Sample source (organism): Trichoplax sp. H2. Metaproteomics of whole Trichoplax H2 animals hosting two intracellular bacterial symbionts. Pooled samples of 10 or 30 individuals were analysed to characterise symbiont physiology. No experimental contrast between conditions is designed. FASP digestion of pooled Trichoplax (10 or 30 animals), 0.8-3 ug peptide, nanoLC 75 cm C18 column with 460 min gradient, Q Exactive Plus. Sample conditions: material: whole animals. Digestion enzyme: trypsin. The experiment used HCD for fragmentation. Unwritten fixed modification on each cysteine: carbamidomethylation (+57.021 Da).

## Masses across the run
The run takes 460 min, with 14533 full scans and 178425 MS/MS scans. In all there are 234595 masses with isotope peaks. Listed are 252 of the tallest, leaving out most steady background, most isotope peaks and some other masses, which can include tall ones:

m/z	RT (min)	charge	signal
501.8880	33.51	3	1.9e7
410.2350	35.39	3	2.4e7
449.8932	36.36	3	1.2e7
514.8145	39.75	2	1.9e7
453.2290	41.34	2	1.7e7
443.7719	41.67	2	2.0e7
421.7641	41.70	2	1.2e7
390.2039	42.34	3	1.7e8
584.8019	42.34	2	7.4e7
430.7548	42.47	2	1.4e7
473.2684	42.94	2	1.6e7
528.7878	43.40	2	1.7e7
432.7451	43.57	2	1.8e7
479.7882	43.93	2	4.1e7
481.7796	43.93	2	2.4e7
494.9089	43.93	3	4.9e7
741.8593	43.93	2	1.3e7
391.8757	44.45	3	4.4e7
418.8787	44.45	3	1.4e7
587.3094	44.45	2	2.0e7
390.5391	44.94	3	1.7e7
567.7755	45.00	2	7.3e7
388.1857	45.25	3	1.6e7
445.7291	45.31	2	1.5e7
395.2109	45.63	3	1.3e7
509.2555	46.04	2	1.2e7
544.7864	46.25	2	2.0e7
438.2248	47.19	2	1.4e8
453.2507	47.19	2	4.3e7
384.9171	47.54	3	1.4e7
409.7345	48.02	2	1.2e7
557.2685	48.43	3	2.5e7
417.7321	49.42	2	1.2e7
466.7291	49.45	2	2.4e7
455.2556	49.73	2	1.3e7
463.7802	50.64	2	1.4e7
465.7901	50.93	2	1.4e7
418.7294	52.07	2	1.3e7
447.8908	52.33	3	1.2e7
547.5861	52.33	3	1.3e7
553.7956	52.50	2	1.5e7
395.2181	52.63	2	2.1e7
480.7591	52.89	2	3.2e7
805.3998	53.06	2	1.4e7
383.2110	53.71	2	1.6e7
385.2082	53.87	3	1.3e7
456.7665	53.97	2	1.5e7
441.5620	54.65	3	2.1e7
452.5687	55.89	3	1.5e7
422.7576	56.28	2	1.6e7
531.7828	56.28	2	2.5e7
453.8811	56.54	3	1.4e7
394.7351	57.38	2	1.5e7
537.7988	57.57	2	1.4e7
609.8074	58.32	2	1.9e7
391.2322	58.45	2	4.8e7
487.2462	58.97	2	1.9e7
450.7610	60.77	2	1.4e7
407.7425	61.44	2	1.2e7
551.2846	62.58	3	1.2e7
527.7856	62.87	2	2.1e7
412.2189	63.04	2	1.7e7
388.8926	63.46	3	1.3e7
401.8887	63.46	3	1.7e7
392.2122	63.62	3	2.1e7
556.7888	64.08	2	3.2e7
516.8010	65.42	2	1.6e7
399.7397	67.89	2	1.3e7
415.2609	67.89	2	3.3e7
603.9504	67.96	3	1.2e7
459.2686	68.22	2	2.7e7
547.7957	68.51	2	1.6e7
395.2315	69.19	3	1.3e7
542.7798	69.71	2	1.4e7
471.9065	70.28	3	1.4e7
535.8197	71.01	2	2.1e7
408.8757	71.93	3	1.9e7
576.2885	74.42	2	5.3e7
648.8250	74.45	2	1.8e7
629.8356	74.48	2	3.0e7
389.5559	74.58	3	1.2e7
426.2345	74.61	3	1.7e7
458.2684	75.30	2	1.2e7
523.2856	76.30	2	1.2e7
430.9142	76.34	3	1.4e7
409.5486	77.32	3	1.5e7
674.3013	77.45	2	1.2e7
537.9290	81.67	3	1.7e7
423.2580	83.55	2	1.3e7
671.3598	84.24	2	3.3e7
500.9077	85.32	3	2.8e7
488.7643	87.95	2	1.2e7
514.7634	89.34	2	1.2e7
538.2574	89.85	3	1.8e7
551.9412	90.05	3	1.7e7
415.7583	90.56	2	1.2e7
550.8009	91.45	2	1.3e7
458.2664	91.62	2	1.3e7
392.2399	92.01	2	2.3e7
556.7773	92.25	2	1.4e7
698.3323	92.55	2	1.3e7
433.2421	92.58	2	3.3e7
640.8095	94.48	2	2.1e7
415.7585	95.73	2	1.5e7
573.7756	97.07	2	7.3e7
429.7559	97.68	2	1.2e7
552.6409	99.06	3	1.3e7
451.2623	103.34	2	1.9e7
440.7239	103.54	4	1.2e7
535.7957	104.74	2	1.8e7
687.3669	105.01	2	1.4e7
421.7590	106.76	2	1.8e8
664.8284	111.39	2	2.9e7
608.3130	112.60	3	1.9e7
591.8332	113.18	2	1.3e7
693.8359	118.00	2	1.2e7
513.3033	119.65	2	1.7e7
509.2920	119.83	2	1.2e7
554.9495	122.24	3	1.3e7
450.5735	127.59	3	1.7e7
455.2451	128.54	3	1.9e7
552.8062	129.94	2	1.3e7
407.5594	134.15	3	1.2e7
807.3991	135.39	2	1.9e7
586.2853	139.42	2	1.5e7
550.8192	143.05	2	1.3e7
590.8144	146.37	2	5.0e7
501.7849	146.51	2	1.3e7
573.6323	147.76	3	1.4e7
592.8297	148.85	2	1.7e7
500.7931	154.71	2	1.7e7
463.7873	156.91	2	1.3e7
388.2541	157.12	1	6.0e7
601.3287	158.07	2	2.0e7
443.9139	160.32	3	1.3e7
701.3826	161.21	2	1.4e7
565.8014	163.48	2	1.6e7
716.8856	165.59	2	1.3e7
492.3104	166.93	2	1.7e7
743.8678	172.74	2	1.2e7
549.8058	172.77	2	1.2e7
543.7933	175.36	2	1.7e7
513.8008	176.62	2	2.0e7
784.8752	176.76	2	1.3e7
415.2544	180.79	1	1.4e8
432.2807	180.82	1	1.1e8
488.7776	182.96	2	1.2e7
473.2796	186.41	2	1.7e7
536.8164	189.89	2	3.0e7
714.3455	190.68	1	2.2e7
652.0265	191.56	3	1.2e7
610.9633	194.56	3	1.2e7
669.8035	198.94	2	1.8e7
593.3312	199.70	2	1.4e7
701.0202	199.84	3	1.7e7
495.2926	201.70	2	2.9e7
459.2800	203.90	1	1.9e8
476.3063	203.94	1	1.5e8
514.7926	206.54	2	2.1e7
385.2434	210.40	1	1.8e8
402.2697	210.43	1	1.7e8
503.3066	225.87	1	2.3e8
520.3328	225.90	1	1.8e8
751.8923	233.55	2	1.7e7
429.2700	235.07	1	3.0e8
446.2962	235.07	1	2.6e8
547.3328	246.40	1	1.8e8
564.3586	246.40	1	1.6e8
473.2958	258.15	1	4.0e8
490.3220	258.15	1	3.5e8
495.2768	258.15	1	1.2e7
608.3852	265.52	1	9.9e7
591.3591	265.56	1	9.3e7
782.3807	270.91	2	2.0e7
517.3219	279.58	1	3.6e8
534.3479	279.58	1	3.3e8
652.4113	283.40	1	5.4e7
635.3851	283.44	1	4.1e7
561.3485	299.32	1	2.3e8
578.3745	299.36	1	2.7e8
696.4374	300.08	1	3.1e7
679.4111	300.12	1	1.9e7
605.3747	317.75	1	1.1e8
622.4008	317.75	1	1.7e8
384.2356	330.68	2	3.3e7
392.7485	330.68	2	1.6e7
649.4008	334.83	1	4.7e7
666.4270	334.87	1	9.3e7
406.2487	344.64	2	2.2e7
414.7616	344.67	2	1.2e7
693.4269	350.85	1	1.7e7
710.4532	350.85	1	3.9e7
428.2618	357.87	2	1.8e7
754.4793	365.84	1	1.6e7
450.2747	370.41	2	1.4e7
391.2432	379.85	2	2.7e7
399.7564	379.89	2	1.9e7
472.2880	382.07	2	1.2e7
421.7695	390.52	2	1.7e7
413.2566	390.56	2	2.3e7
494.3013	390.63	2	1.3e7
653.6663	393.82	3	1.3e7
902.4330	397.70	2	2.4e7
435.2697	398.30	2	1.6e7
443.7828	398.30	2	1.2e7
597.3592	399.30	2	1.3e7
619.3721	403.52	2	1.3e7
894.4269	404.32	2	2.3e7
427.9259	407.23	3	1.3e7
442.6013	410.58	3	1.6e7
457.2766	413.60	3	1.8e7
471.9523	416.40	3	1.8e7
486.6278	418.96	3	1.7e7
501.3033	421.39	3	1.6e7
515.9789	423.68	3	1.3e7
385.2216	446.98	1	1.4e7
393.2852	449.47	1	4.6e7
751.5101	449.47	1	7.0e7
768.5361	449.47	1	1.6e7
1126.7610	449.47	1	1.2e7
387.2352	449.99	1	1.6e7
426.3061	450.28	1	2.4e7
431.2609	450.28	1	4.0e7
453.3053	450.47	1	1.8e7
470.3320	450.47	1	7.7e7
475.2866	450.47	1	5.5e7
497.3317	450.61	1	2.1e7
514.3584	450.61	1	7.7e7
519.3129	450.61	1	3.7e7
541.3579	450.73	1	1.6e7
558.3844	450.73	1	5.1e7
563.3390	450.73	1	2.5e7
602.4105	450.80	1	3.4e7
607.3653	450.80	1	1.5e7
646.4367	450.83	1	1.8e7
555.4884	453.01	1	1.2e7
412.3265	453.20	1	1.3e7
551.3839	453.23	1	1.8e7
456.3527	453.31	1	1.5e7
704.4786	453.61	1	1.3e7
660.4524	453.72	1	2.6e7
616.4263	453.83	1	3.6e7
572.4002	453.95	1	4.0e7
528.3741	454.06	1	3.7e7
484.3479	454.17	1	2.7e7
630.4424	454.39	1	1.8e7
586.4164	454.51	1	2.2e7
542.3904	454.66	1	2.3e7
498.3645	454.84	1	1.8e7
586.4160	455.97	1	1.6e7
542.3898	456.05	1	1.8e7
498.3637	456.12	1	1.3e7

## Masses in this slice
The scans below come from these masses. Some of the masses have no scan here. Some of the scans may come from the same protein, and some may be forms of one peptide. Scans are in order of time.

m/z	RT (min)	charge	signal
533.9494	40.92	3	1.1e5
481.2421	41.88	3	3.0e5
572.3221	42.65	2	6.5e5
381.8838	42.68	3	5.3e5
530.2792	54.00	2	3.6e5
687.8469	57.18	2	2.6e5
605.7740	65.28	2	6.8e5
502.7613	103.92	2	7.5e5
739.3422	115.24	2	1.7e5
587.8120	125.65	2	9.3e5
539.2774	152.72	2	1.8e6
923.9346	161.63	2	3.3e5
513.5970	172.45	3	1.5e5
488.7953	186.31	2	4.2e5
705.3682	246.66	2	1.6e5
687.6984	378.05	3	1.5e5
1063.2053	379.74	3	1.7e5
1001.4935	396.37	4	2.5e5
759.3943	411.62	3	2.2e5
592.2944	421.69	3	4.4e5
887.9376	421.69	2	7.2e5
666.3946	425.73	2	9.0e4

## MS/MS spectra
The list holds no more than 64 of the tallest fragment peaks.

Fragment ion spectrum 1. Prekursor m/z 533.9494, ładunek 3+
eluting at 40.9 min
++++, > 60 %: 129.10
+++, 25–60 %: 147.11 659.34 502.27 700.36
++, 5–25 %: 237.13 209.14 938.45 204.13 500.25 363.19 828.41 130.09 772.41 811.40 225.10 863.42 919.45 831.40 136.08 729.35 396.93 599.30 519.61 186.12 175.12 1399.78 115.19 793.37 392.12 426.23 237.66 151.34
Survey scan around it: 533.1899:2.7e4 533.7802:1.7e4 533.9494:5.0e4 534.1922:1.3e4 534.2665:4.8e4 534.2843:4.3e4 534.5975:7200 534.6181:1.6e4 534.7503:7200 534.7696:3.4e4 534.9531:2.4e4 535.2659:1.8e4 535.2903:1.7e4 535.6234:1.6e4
Ion assignments: {"y1": 147.11, "y3": 363.19, "y4": 500.25, "y5": 599.30, "y6": 700.36, "y7": 828.41, "b6": 659.34, "b7": 772.41, "y1-H2O": 129.10, "y1-NH3": 130.09, "y7-NH3": 811.40}
Ranking:
1. KATTQELQTVHSEK - 99%

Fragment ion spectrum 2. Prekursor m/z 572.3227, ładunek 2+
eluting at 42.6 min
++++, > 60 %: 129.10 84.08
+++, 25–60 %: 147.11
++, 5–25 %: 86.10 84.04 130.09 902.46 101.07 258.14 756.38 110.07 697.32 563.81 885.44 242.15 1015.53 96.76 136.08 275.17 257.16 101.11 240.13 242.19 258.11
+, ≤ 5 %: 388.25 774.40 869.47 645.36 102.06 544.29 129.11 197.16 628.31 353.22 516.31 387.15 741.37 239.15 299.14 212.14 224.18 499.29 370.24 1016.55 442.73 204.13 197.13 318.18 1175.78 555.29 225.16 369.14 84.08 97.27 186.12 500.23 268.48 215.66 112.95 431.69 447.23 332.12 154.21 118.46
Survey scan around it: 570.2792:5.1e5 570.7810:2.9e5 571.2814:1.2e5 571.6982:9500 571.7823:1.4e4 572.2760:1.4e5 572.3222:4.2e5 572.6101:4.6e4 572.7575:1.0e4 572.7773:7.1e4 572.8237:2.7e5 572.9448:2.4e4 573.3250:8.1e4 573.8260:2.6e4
Ion assignments: {"y1": 147.11, "y2": 275.17, "y3": 388.25, "y4": 516.31, "y5": 645.36, "y6": 774.40, "y7": 902.46, "y8": 1015.53, "b2": 242.19, "b3": 370.24, "b4": 499.29, "b6": 756.38, "b7": 869.47, "y1-H2O": 129.10, "y1-NH3": 130.09, "y2-H2O": 257.16, "y2-NH3": 258.14, "y7-NH3": 885.44, "y7-H2O^2": 442.73, "b2-H2O": 224.18, "b2-NH3": 225.16, "b3-NH3": 353.22, "a1": 101.11, "parent-NH3^2": 563.81, "QEE-H2O internal": 369.14, "QEE internal": 387.15, "LQEE internal": 500.23, "E-H2O immonium": 84.04, "K-NH3 immonium": 84.08, "L/I immonium": 86.10, "Q immonium": 101.07, "E immonium": 102.06}
Ranking:
1. KLQEEQLQK - 99%

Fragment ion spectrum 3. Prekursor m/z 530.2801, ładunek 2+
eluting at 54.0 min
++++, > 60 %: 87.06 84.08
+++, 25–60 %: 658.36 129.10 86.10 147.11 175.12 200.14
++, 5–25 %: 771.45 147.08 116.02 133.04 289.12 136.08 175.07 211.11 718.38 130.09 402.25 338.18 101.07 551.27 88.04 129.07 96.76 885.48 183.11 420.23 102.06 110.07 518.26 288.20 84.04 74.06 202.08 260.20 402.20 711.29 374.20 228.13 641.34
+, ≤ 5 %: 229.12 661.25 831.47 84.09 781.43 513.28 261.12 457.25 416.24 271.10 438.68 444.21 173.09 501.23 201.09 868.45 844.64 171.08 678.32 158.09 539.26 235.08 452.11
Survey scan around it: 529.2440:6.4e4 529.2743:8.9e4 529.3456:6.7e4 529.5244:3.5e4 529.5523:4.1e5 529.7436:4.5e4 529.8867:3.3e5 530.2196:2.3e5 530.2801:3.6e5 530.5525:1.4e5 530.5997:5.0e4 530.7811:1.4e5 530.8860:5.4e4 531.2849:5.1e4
Ion assignments: {"y1": 175.12, "y2": 288.20, "y3": 402.25, "y5": 658.36, "y6": 771.45, "y7": 885.48, "b2": 175.07, "b3": 289.12, "b4": 402.20, "y1-NH3": 158.09, "y4-NH3": 513.28, "y5-NH3": 641.34, "b3-H2O": 271.10, "a2": 147.08, "a3": 261.12, "a4": 374.20, "Q-NH3 immonium": 84.04, "L/I immonium": 86.10, "N immonium": 87.06, "Q immonium": 101.07}
Ranking:
1. SSNLQQNLR - 99%
Apparently also in the isolation window: KAEDGCNTCMCLK (3+, m/z 529.55): y1 147.11, b2 200.14, y2 260.20, y3 420.23, b4 444.21, b5 501.23, y4 551.27, y5 711.29

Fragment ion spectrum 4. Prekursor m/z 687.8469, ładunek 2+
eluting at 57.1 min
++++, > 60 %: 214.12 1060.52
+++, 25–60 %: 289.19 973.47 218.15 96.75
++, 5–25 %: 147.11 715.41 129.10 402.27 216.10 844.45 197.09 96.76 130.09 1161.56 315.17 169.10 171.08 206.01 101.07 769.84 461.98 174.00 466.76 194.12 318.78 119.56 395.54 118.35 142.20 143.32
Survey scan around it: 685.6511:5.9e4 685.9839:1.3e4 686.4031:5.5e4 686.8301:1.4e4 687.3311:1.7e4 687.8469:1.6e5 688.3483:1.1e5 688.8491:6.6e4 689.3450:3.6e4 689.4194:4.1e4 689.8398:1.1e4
Ion assignments: {"y1": 147.11, "y2": 218.15, "y3": 289.19, "y4": 402.27, "y7": 715.41, "y8": 844.45, "y10": 1060.52, "y11": 1161.56, "b2": 214.12, "b3": 315.17, "y1-H2O": 129.10, "y1-NH3": 130.09, "b2-NH3": 197.09, "NT internal": 216.10}
Ranking:
1. VNTSEENAQIAAK - 99%

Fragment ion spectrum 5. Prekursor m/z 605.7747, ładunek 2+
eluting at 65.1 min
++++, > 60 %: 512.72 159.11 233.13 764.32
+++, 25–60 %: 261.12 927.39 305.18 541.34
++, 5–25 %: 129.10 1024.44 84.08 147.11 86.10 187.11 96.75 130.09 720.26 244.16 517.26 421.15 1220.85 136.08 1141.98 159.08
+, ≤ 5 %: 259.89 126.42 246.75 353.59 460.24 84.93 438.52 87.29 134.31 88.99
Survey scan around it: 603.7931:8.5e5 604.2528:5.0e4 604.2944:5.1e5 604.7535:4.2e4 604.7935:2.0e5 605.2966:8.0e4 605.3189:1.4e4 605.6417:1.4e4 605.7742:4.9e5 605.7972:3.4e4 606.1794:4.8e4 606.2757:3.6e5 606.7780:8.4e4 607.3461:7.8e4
Ion assignments: {"y1": 147.11, "y3": 305.18, "y5": 517.26, "y7": 764.32, "y8": 927.39, "y9": 1024.44, "y9^2": 512.72, "b2": 187.11, "y1-H2O": 129.10, "y1-NH3": 130.09, "a2": 159.11, "GT internal": 159.08, "PY-CO internal": 233.13, "PY internal": 261.12, "PYC internal": 421.15, "PYCSPD internal": 720.26, "K-NH3 immonium": 84.08, "Y immonium": 136.08}
Ranking:
1. SVPYCSPDGTK - 99%

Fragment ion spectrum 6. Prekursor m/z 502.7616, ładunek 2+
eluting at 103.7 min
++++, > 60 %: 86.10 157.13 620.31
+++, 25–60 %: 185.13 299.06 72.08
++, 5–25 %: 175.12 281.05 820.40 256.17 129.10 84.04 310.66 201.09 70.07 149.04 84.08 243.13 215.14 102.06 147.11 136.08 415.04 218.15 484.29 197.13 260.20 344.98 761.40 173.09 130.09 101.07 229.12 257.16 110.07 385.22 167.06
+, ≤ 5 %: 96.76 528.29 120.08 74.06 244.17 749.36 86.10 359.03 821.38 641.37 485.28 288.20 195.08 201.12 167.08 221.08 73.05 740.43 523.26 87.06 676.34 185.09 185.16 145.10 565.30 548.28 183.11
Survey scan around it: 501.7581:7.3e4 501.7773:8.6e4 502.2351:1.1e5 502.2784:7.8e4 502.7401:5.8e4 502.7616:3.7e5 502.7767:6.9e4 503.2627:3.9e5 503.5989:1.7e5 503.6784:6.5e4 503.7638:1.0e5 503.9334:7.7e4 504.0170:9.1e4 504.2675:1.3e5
Ion assignments: {"y1": 175.12, "y4": 523.26, "y5": 620.31, "y5^2": 310.66, "y6": 749.36, "y7": 820.40, "b2": 185.13, "b3": 256.17, "a2": 157.13, "PS-H2O internal": 167.08, "AE-CO internal": 173.09, "PS internal": 185.09, "AE internal": 201.09, "P immonium": 70.07, "E-H2O immonium": 84.04, "L/I immonium": 86.10, "N immonium": 87.06, "E immonium": 102.06, "F immonium": 120.08}
Ranking:
1. AIAEPSFNR - 98%

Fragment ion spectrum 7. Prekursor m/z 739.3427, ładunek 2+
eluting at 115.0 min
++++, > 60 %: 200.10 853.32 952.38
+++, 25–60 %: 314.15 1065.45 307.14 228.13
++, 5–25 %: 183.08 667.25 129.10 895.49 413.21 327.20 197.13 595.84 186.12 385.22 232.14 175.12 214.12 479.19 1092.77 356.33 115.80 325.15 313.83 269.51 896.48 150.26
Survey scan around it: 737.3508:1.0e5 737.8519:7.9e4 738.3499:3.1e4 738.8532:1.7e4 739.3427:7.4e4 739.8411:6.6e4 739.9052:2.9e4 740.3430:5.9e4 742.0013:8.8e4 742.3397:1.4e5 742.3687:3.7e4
Ion assignments: {"y2": 307.14, "y5": 667.25, "y7": 853.32, "y8": 952.38, "y9": 1065.45, "b2": 200.10, "b3": 314.15, "b4": 413.21, "y1-H2O": 129.10, "b2-NH3": 183.08, "a4": 385.22, "NV-CO internal": 186.12, "NV internal": 214.12, "NVL internal": 327.20}
Ranking:
1. AQNVLVGENMDCK - 99%

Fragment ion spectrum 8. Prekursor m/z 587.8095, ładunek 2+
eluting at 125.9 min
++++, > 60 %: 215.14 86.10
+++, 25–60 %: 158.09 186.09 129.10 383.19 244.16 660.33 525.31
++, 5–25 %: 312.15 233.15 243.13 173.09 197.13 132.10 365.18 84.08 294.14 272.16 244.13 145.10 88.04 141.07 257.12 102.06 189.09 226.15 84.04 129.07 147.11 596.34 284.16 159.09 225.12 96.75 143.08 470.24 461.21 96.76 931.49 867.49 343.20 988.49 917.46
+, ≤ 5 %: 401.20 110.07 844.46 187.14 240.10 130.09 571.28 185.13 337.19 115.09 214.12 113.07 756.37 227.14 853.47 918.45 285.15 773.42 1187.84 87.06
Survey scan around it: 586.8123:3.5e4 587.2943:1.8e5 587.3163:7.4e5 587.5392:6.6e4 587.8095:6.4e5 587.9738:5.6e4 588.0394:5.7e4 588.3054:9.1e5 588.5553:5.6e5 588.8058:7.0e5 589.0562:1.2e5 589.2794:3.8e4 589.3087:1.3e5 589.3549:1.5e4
Ion assignments: {"y1": 147.11, "y2": 294.14, "y6": 660.33, "y7": 773.42, "y8": 844.46, "y9": 931.49, "b2": 243.13, "b4": 401.20, "y1-H2O": 129.10, "y1-NH3": 130.09, "y5-H2O": 571.28, "y6-CH4SO": 596.34, "y9-CH4SO": 867.49, "b2-H2O": 225.12, "b3-H2O": 312.15, "b4-H2O": 383.19, "a1": 102.06, "a2": 215.14, "ISA internal": 272.16, "SALA internal": 343.20, "E-H2O immonium": 84.04, "K-NH3 immonium": 84.08, "L/I immonium": 86.10}
Ranking:
1. EISALAPPTM[Oxidation]K via the M+1 peak - 45%

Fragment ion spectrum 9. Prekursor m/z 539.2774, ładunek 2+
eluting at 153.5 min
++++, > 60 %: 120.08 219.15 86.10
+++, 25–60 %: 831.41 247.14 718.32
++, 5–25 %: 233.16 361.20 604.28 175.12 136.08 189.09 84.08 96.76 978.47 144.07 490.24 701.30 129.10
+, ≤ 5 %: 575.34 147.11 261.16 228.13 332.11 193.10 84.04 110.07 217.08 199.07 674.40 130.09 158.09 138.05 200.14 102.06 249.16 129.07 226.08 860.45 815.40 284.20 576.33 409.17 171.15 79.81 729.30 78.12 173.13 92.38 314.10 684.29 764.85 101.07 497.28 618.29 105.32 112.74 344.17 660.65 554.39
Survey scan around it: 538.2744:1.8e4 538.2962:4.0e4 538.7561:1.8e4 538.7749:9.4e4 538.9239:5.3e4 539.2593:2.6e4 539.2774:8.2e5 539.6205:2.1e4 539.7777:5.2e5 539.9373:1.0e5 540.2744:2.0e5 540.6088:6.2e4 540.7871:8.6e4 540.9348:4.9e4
Ion assignments: nothing assigned
Ranking: no confident match

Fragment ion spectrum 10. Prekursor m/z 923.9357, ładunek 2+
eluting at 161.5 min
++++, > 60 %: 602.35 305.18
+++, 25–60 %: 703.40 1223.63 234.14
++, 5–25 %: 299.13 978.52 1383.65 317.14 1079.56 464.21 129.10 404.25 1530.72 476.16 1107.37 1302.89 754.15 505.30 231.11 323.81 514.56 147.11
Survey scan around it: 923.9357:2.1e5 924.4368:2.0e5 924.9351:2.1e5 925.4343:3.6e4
Ion assignments: {"y1": 147.11, "y2": 234.14, "y3": 305.18, "y4": 404.25, "y5": 505.30, "y6": 602.35, "y7": 703.40, "y9": 978.52, "y10": 1079.56, "y12": 1223.63, "y13": 1383.65, "y14": 1530.72, "b3": 317.14, "b4": 464.21, "y1-H2O": 129.10, "b3-H2O": 299.13}
Ranking:
1. TSQFCGSTFQTPTVASK - 99%

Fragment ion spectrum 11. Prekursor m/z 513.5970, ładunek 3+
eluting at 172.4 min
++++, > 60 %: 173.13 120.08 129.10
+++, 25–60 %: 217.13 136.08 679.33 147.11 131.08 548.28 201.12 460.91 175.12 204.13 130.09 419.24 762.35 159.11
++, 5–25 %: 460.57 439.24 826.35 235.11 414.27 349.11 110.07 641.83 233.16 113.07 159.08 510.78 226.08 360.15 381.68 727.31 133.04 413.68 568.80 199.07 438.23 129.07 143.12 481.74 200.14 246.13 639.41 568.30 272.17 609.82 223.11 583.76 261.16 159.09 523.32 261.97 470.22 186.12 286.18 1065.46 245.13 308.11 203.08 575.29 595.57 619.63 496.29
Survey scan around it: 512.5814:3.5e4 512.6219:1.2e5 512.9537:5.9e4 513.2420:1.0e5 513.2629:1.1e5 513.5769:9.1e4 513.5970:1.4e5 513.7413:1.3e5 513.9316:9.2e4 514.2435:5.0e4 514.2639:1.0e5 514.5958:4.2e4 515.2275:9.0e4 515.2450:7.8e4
Ion assignments: {"y1": 147.11, "y2": 204.13, "y3^2": 159.11, "y4": 414.27, "y6": 639.41, "y9^2": 510.78, "y10^2": 568.30, "y11^2": 641.83, "y12^3": 460.57, "b2": 159.08, "y1-H2O": 129.10, "y1-NH3": 130.09, "y2-H2O": 186.12, "a2": 131.08, "PFD internal": 360.15, "F immonium": 120.08, "y12^3+i": 460.91, "y10^2+i": 568.80}
Ranking:
1. GTPFDFM[Oxidation]SPKPIGK via the M+1 peak - 99%

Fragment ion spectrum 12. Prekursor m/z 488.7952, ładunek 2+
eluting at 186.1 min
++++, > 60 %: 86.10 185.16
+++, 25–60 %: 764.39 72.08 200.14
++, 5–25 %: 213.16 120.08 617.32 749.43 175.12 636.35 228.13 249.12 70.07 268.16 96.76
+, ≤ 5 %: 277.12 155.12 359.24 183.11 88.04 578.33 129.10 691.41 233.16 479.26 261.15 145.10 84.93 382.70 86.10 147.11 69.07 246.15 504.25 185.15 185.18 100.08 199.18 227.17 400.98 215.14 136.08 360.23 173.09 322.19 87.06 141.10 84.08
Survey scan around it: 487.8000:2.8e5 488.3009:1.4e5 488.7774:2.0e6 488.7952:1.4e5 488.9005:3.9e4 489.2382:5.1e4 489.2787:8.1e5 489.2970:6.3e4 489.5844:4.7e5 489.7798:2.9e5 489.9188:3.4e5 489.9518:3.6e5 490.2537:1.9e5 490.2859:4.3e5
Ion assignments: {"y1": 147.11, "y2": 261.15, "y4": 479.26, "y5": 578.33, "y6": 691.41, "b2": 173.09, "y1-H2O": 129.10, "b3-H2O": 268.16, "a2": 145.10, "LVF internal": 360.23, "V immonium": 72.08, "K-NH3 immonium": 84.08, "L/I immonium": 86.10, "N immonium": 87.06, "F immonium": 120.08}
Ranking:
1. ATLLVFANK - 98%

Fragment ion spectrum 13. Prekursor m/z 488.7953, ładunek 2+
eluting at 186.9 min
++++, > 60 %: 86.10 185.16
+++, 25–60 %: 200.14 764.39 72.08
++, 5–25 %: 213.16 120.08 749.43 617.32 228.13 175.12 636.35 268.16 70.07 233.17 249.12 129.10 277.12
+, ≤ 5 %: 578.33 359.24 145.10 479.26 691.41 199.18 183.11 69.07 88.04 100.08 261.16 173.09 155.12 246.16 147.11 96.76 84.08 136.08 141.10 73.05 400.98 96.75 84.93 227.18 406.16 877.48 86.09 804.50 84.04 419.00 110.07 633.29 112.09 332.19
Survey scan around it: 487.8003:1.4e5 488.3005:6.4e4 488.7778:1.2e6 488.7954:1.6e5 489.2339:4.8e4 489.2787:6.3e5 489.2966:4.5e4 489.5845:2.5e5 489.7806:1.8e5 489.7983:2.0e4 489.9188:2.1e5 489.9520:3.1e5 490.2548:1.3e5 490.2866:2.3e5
Same precursor as scan 12. The peaks in common include scan 12's b2, y1, y2, y4, y5 and y6.
Ion assignments: {"y1": 147.11, "y2": 261.16, "y3": 332.19, "y4": 479.26, "y5": 578.33, "y6": 691.41, "y7": 804.50, "b2": 173.09, "y1-H2O": 129.10, "b3-H2O": 268.16, "a2": 145.10, "V immonium": 72.08, "K-NH3 immonium": 84.08, "L/I immonium": 86.10, "F immonium": 120.08}
Ranking:
1. ATLLVFANK - 99%
Apparently also in the isolation window: VIFEELAR (2+, m/z 488.78): y1 175.12, b2 213.16, y2 246.16, y3 359.24, y5 617.32, y6 764.39, y7 877.48

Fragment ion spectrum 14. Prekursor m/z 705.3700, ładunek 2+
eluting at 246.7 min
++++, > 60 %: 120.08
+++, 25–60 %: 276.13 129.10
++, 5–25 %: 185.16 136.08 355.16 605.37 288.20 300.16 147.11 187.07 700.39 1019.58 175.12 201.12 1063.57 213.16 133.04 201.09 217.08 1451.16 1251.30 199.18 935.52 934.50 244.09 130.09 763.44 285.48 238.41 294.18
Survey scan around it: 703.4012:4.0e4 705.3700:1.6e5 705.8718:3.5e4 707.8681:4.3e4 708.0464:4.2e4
Ion assignments: {"y1": 147.11, "y2": 294.18, "y5": 605.37, "y9": 1063.57, "b3": 276.13, "y1-H2O": 129.10, "y1-NH3": 130.09, "AE internal": 201.09, "AEV internal": 300.16, "F immonium": 120.08}
Ranking:
1. AGFAEVETPTLFK - 90%

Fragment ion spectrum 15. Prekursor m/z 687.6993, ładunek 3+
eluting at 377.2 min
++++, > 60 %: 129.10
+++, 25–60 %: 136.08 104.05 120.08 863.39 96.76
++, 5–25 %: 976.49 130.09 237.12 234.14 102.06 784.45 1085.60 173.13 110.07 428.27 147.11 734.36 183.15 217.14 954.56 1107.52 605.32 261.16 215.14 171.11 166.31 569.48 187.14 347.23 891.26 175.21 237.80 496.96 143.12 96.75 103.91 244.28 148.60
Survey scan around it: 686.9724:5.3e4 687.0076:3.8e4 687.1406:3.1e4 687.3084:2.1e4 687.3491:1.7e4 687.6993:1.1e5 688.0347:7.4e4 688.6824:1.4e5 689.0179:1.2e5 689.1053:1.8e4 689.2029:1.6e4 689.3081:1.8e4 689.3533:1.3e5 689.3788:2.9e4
Ion assignments: {"y1": 147.11, "y2": 234.14, "y3": 347.23, "y5": 605.32, "y6": 734.36, "y7": 863.39, "y8": 976.49, "y9": 1107.52, "b2": 171.11, "b8": 784.45, "b10": 954.56, "b11": 1085.60, "y1-H2O": 129.10, "y1-NH3": 130.09, "a2": 143.12, "E immonium": 102.06, "M immonium": 104.05}
Ranking:
1. IGVSKGELVAMLEEEELSK - 99%

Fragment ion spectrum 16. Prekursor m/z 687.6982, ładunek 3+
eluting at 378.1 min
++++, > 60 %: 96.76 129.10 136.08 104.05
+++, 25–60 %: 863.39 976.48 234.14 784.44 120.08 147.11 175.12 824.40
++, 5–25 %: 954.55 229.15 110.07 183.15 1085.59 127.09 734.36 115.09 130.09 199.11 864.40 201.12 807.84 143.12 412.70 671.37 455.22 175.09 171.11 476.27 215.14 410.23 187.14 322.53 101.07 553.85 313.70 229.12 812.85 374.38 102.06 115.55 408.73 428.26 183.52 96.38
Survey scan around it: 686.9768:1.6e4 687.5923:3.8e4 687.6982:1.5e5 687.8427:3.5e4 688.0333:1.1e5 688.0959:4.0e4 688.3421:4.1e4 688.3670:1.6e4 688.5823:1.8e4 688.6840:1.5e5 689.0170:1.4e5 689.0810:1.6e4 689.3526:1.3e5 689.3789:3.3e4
The same precursor as scan 15. Shared peaks include scan 15's b8, b10, b11, y1, y2, y6, y7 and y8.
Ion assignments: {"y1": 147.11, "y2": 234.14, "y4": 476.27, "y6": 734.36, "y7": 863.39, "y8": 976.48, "b2": 171.11, "b7": 671.37, "b8": 784.44, "b10": 954.55, "b11": 1085.59, "y1-H2O": 129.10, "y1-NH3": 130.09, "a2": 143.12, "E immonium": 102.06, "M immonium": 104.05}
Ranking:
1. IGVSKGELVAMLEEEELSK - 99%

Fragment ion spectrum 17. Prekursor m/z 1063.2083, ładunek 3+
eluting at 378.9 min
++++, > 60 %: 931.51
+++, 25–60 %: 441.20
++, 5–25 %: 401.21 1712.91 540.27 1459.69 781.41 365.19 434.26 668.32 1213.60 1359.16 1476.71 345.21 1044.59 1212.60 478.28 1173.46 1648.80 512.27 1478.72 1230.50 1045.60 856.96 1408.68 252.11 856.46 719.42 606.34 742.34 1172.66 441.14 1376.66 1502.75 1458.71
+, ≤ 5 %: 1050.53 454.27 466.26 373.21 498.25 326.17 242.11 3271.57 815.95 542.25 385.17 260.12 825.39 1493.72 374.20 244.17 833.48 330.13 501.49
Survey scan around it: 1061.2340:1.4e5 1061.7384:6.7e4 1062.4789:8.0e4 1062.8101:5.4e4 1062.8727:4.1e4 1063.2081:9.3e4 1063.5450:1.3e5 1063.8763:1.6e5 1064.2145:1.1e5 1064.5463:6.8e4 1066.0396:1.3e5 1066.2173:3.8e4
Ion assignments: {"y4": 434.26, "y9": 931.51, "y9^2": 466.26, "y10": 1044.59, "y11": 1172.66, "y16^2": 856.46, "b2": 252.11, "b3": 365.19, "b4": 478.28, "b5": 606.34, "b6": 719.42, "b10": 1212.60, "b12": 1476.71, "b12-H2O": 1458.71, "b12-NH3": 1459.69, "DDV internal": 330.13, "PTGE internal": 385.17, "PLDD internal": 441.20, "PLDDV internal": 540.27, "PLDDVQ internal": 668.32, "y16^2+i": 856.96, "b10+i": 1213.60}
Ranking:
1. NHIIQINSEYYTPLDDVQIPTGEITSVK - 90%

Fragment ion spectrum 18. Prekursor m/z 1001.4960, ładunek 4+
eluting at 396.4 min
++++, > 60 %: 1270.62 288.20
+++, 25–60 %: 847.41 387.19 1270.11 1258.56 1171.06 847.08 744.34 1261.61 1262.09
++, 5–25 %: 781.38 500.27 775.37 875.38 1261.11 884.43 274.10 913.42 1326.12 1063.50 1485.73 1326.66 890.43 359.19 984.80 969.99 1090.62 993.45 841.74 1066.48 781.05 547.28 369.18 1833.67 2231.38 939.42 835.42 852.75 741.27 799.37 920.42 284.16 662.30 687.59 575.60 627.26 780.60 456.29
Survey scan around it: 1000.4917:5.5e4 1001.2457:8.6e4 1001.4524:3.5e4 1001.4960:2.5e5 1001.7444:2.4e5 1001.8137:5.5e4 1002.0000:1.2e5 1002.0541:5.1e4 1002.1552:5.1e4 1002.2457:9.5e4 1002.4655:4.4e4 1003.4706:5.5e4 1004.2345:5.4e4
Ion assignments: {"y2": 288.20, "y5": 547.28, "y6": 662.30, "y7": 799.37, "y9": 913.42, "y21^2": 1171.06, "y21^3": 781.05, "y23^2": 1270.11, "y23^3": 847.08, "b3": 274.10, "b4": 387.19, "b5": 500.27, "y23-H2O^2": 1261.11, "y23-NH3^2": 1261.61, "y24-NH3^2": 1326.12, "b4-H2O": 369.18, "a4": 359.19, "y21^3+i": 781.38, "y23^3+i": 847.41, "y23^2+i": 1270.62}
Ranking:
1. GSEIILDYAATSLEPTPINLTNHTYFNLGGHDSGDIR via the M+1 peak - 90%

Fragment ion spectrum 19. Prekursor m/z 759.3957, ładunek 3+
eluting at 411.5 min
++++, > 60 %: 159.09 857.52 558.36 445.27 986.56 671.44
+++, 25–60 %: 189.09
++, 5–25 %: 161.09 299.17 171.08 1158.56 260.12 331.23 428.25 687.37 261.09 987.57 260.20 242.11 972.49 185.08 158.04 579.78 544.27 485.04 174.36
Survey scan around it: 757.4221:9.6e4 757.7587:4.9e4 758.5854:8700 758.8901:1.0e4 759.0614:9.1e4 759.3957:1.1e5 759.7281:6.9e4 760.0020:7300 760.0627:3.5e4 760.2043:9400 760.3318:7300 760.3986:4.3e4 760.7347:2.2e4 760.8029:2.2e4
Ion assignments: {"y2": 260.20, "y3": 331.23, "y4": 445.27, "y5": 558.36, "y6": 671.44, "y7": 857.52, "y8": 986.56, "b2": 189.09, "b3": 260.12, "b7": 687.37, "b10": 972.49, "b11^2": 544.27, "b12": 1158.56, "b12^2": 579.78, "y4-NH3": 428.25, "b2-H2O": 171.08, "b3-H2O": 242.11, "a2": 161.09, "ME internal": 261.09, "INA internal": 299.17, "W immonium": 159.09}
Ranking:
1. TSAIKGEGLDDAMEWLINALK via the M+1 peak - 99%

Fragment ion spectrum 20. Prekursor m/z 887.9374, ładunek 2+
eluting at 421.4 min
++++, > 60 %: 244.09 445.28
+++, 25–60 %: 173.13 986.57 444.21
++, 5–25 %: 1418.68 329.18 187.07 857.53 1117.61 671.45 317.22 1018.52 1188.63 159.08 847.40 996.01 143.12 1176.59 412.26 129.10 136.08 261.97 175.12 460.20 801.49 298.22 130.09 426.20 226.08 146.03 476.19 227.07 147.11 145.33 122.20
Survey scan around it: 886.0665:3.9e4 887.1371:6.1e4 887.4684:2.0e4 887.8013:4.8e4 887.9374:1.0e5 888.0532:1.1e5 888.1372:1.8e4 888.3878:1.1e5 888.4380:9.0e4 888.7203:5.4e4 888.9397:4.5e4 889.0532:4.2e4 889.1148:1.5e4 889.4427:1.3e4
Ion assignments: {"y1": 147.11, "y4": 445.28, "y6": 671.45, "y7": 857.53, "y8": 986.57, "y9": 1117.61, "y10": 1188.63, "y12": 1418.68, "b2": 187.07, "b3": 244.09, "y1-H2O": 129.10, "y1-NH3": 130.09, "b3-H2O": 226.08, "a2": 159.08, "LINA internal": 412.26}
Ranking:
1. GEGLDDAMEWLINALK - 99%

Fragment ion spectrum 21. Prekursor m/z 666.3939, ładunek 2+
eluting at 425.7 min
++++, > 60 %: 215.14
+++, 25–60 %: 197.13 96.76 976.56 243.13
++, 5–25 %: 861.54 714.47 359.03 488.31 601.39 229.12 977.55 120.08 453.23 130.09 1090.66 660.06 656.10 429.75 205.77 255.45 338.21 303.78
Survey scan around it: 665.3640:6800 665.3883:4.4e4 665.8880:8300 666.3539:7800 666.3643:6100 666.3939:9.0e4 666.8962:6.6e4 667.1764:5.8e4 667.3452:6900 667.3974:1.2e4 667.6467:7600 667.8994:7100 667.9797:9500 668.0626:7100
Ion assignments: {"y4": 488.31, "y5": 601.39, "y6": 714.47, "y7": 861.54, "y8": 976.56, "b2": 243.13, "y1-NH3": 130.09, "b3-H2O": 338.21, "b4-H2O": 453.23, "a2": 215.14, "LD internal": 229.12, "F immonium": 120.08}
Ranking:
1. EILDFIIDLIK - 99%

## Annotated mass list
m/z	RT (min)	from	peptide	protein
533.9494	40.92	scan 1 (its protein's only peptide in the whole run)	KATTQELQTVHSEK	histone deacetylase (B3RQL7) (rests on one peptide)
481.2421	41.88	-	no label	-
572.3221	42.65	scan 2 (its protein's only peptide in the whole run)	KLQEEQLQK	ATPase inhibitor, mitochondrial (B3SA83) (rests on one peptide)
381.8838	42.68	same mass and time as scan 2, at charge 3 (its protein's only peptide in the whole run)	KLQEEQLQK	ATPase inhibitor, mitochondrial (B3SA83) (rests on one peptide)
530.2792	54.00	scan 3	SSNLQQNLR	Aminoacyl-transfer RNA synthetases class-II family profile domain-containing protein (B3RP59)
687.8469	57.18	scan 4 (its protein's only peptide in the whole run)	VNTSEENAQIAAK	Acetyl-coenzyme A transporter 1 (B3RZ95) (rests on one peptide)
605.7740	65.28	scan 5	SVPYCSPDGTK	FZ domain-containing protein (B3S1W7)
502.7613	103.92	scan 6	AIAEPSFNR	MIF4G domain-containing protein (B3S0B4)
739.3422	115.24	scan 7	AQNVLVGENMDCK	non-specific protein-tyrosine kinase (B3S2E4)
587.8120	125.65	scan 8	EISALAPPTM[Oxidation]K via the M+1 peak (only a guess)	Non-muscle actin 6.2 (B3S5E4), if the peptide is right
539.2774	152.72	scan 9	no label	-
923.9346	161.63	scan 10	TSQFCGSTFQTPTVASK	FZ domain-containing protein (B3S1W7)
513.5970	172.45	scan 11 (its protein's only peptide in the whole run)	GTPFDFM[Oxidation]SPKPIGK via the M+1 peak	Galactose mutarotase (B3S4K8) (rests on one peptide)
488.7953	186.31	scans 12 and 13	ATLLVFANK	ADP-ribosylation factor-like protein 1 (B3RK59)
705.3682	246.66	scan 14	AGFAEVETPTLFK	Aminoacyl-transfer RNA synthetases class-II family profile domain-containing protein (B3RP59)
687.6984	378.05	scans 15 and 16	IGVSKGELVAMLEEEELSK	ADP-ribosylation factor-like protein 1 (B3RK59)
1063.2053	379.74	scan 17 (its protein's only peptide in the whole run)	NHIIQINSEYYTPLDDVQIPTGEITSVK	Galactose mutarotase (B3S4K8) (rests on one peptide)
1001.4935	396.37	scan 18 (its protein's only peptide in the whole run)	GSEIILDYAATSLEPTPINLTNHTYFNLGGHDSGDIR via the M+1 peak	Galactose mutarotase (B3S4K8) (rests on one peptide)
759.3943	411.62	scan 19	TSAIKGEGLDDAMEWLINALK via the M+1 peak	ADP-ribosylation factor-like protein 1 (B3RK59)
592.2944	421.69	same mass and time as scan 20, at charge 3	GEGLDDAMEWLINALK	ADP-ribosylation factor-like protein 1 (B3RK59)
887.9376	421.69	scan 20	GEGLDDAMEWLINALK	ADP-ribosylation factor-like protein 1 (B3RK59)
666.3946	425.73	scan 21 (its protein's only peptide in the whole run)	EILDFIIDLIK	Transcription initiation factor TFIID subunit 2 (B3S247) (rests on one peptide)

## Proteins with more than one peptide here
- Scans 3 and 14: 2 peptides of Aminoacyl-transfer RNA synthetases class-II family profile domain-containing protein (TRIADDRAFT_20832, B3RP59, Trichoplax adhaerens). These scans cover residues 139-147 and 164-176 of its 612 residues.
- Scans 5 and 10: 2 peptides of FZ domain-containing protein (TRIADDRAFT_58365, B3S1W7, Trichoplax adhaerens). These scans cover residues 19-35 and 197-207 of its 286 residues.
- Scans 11, 17 and 18: 3 peptides of Galactose mutarotase (TRIADDRAFT_28936, B3S4K8, Trichoplax adhaerens). These scans cover residues 131-209 of its 315 residues.
- Scans 12, 13, 15, 16, 19 and 20: 4 peptides of ADP-ribosylation factor-like protein 1 (TRIADDRAFT_51633, B3RK59, Trichoplax adhaerens). These scans cover residues 100-127 and 158-178 of its 182 residues.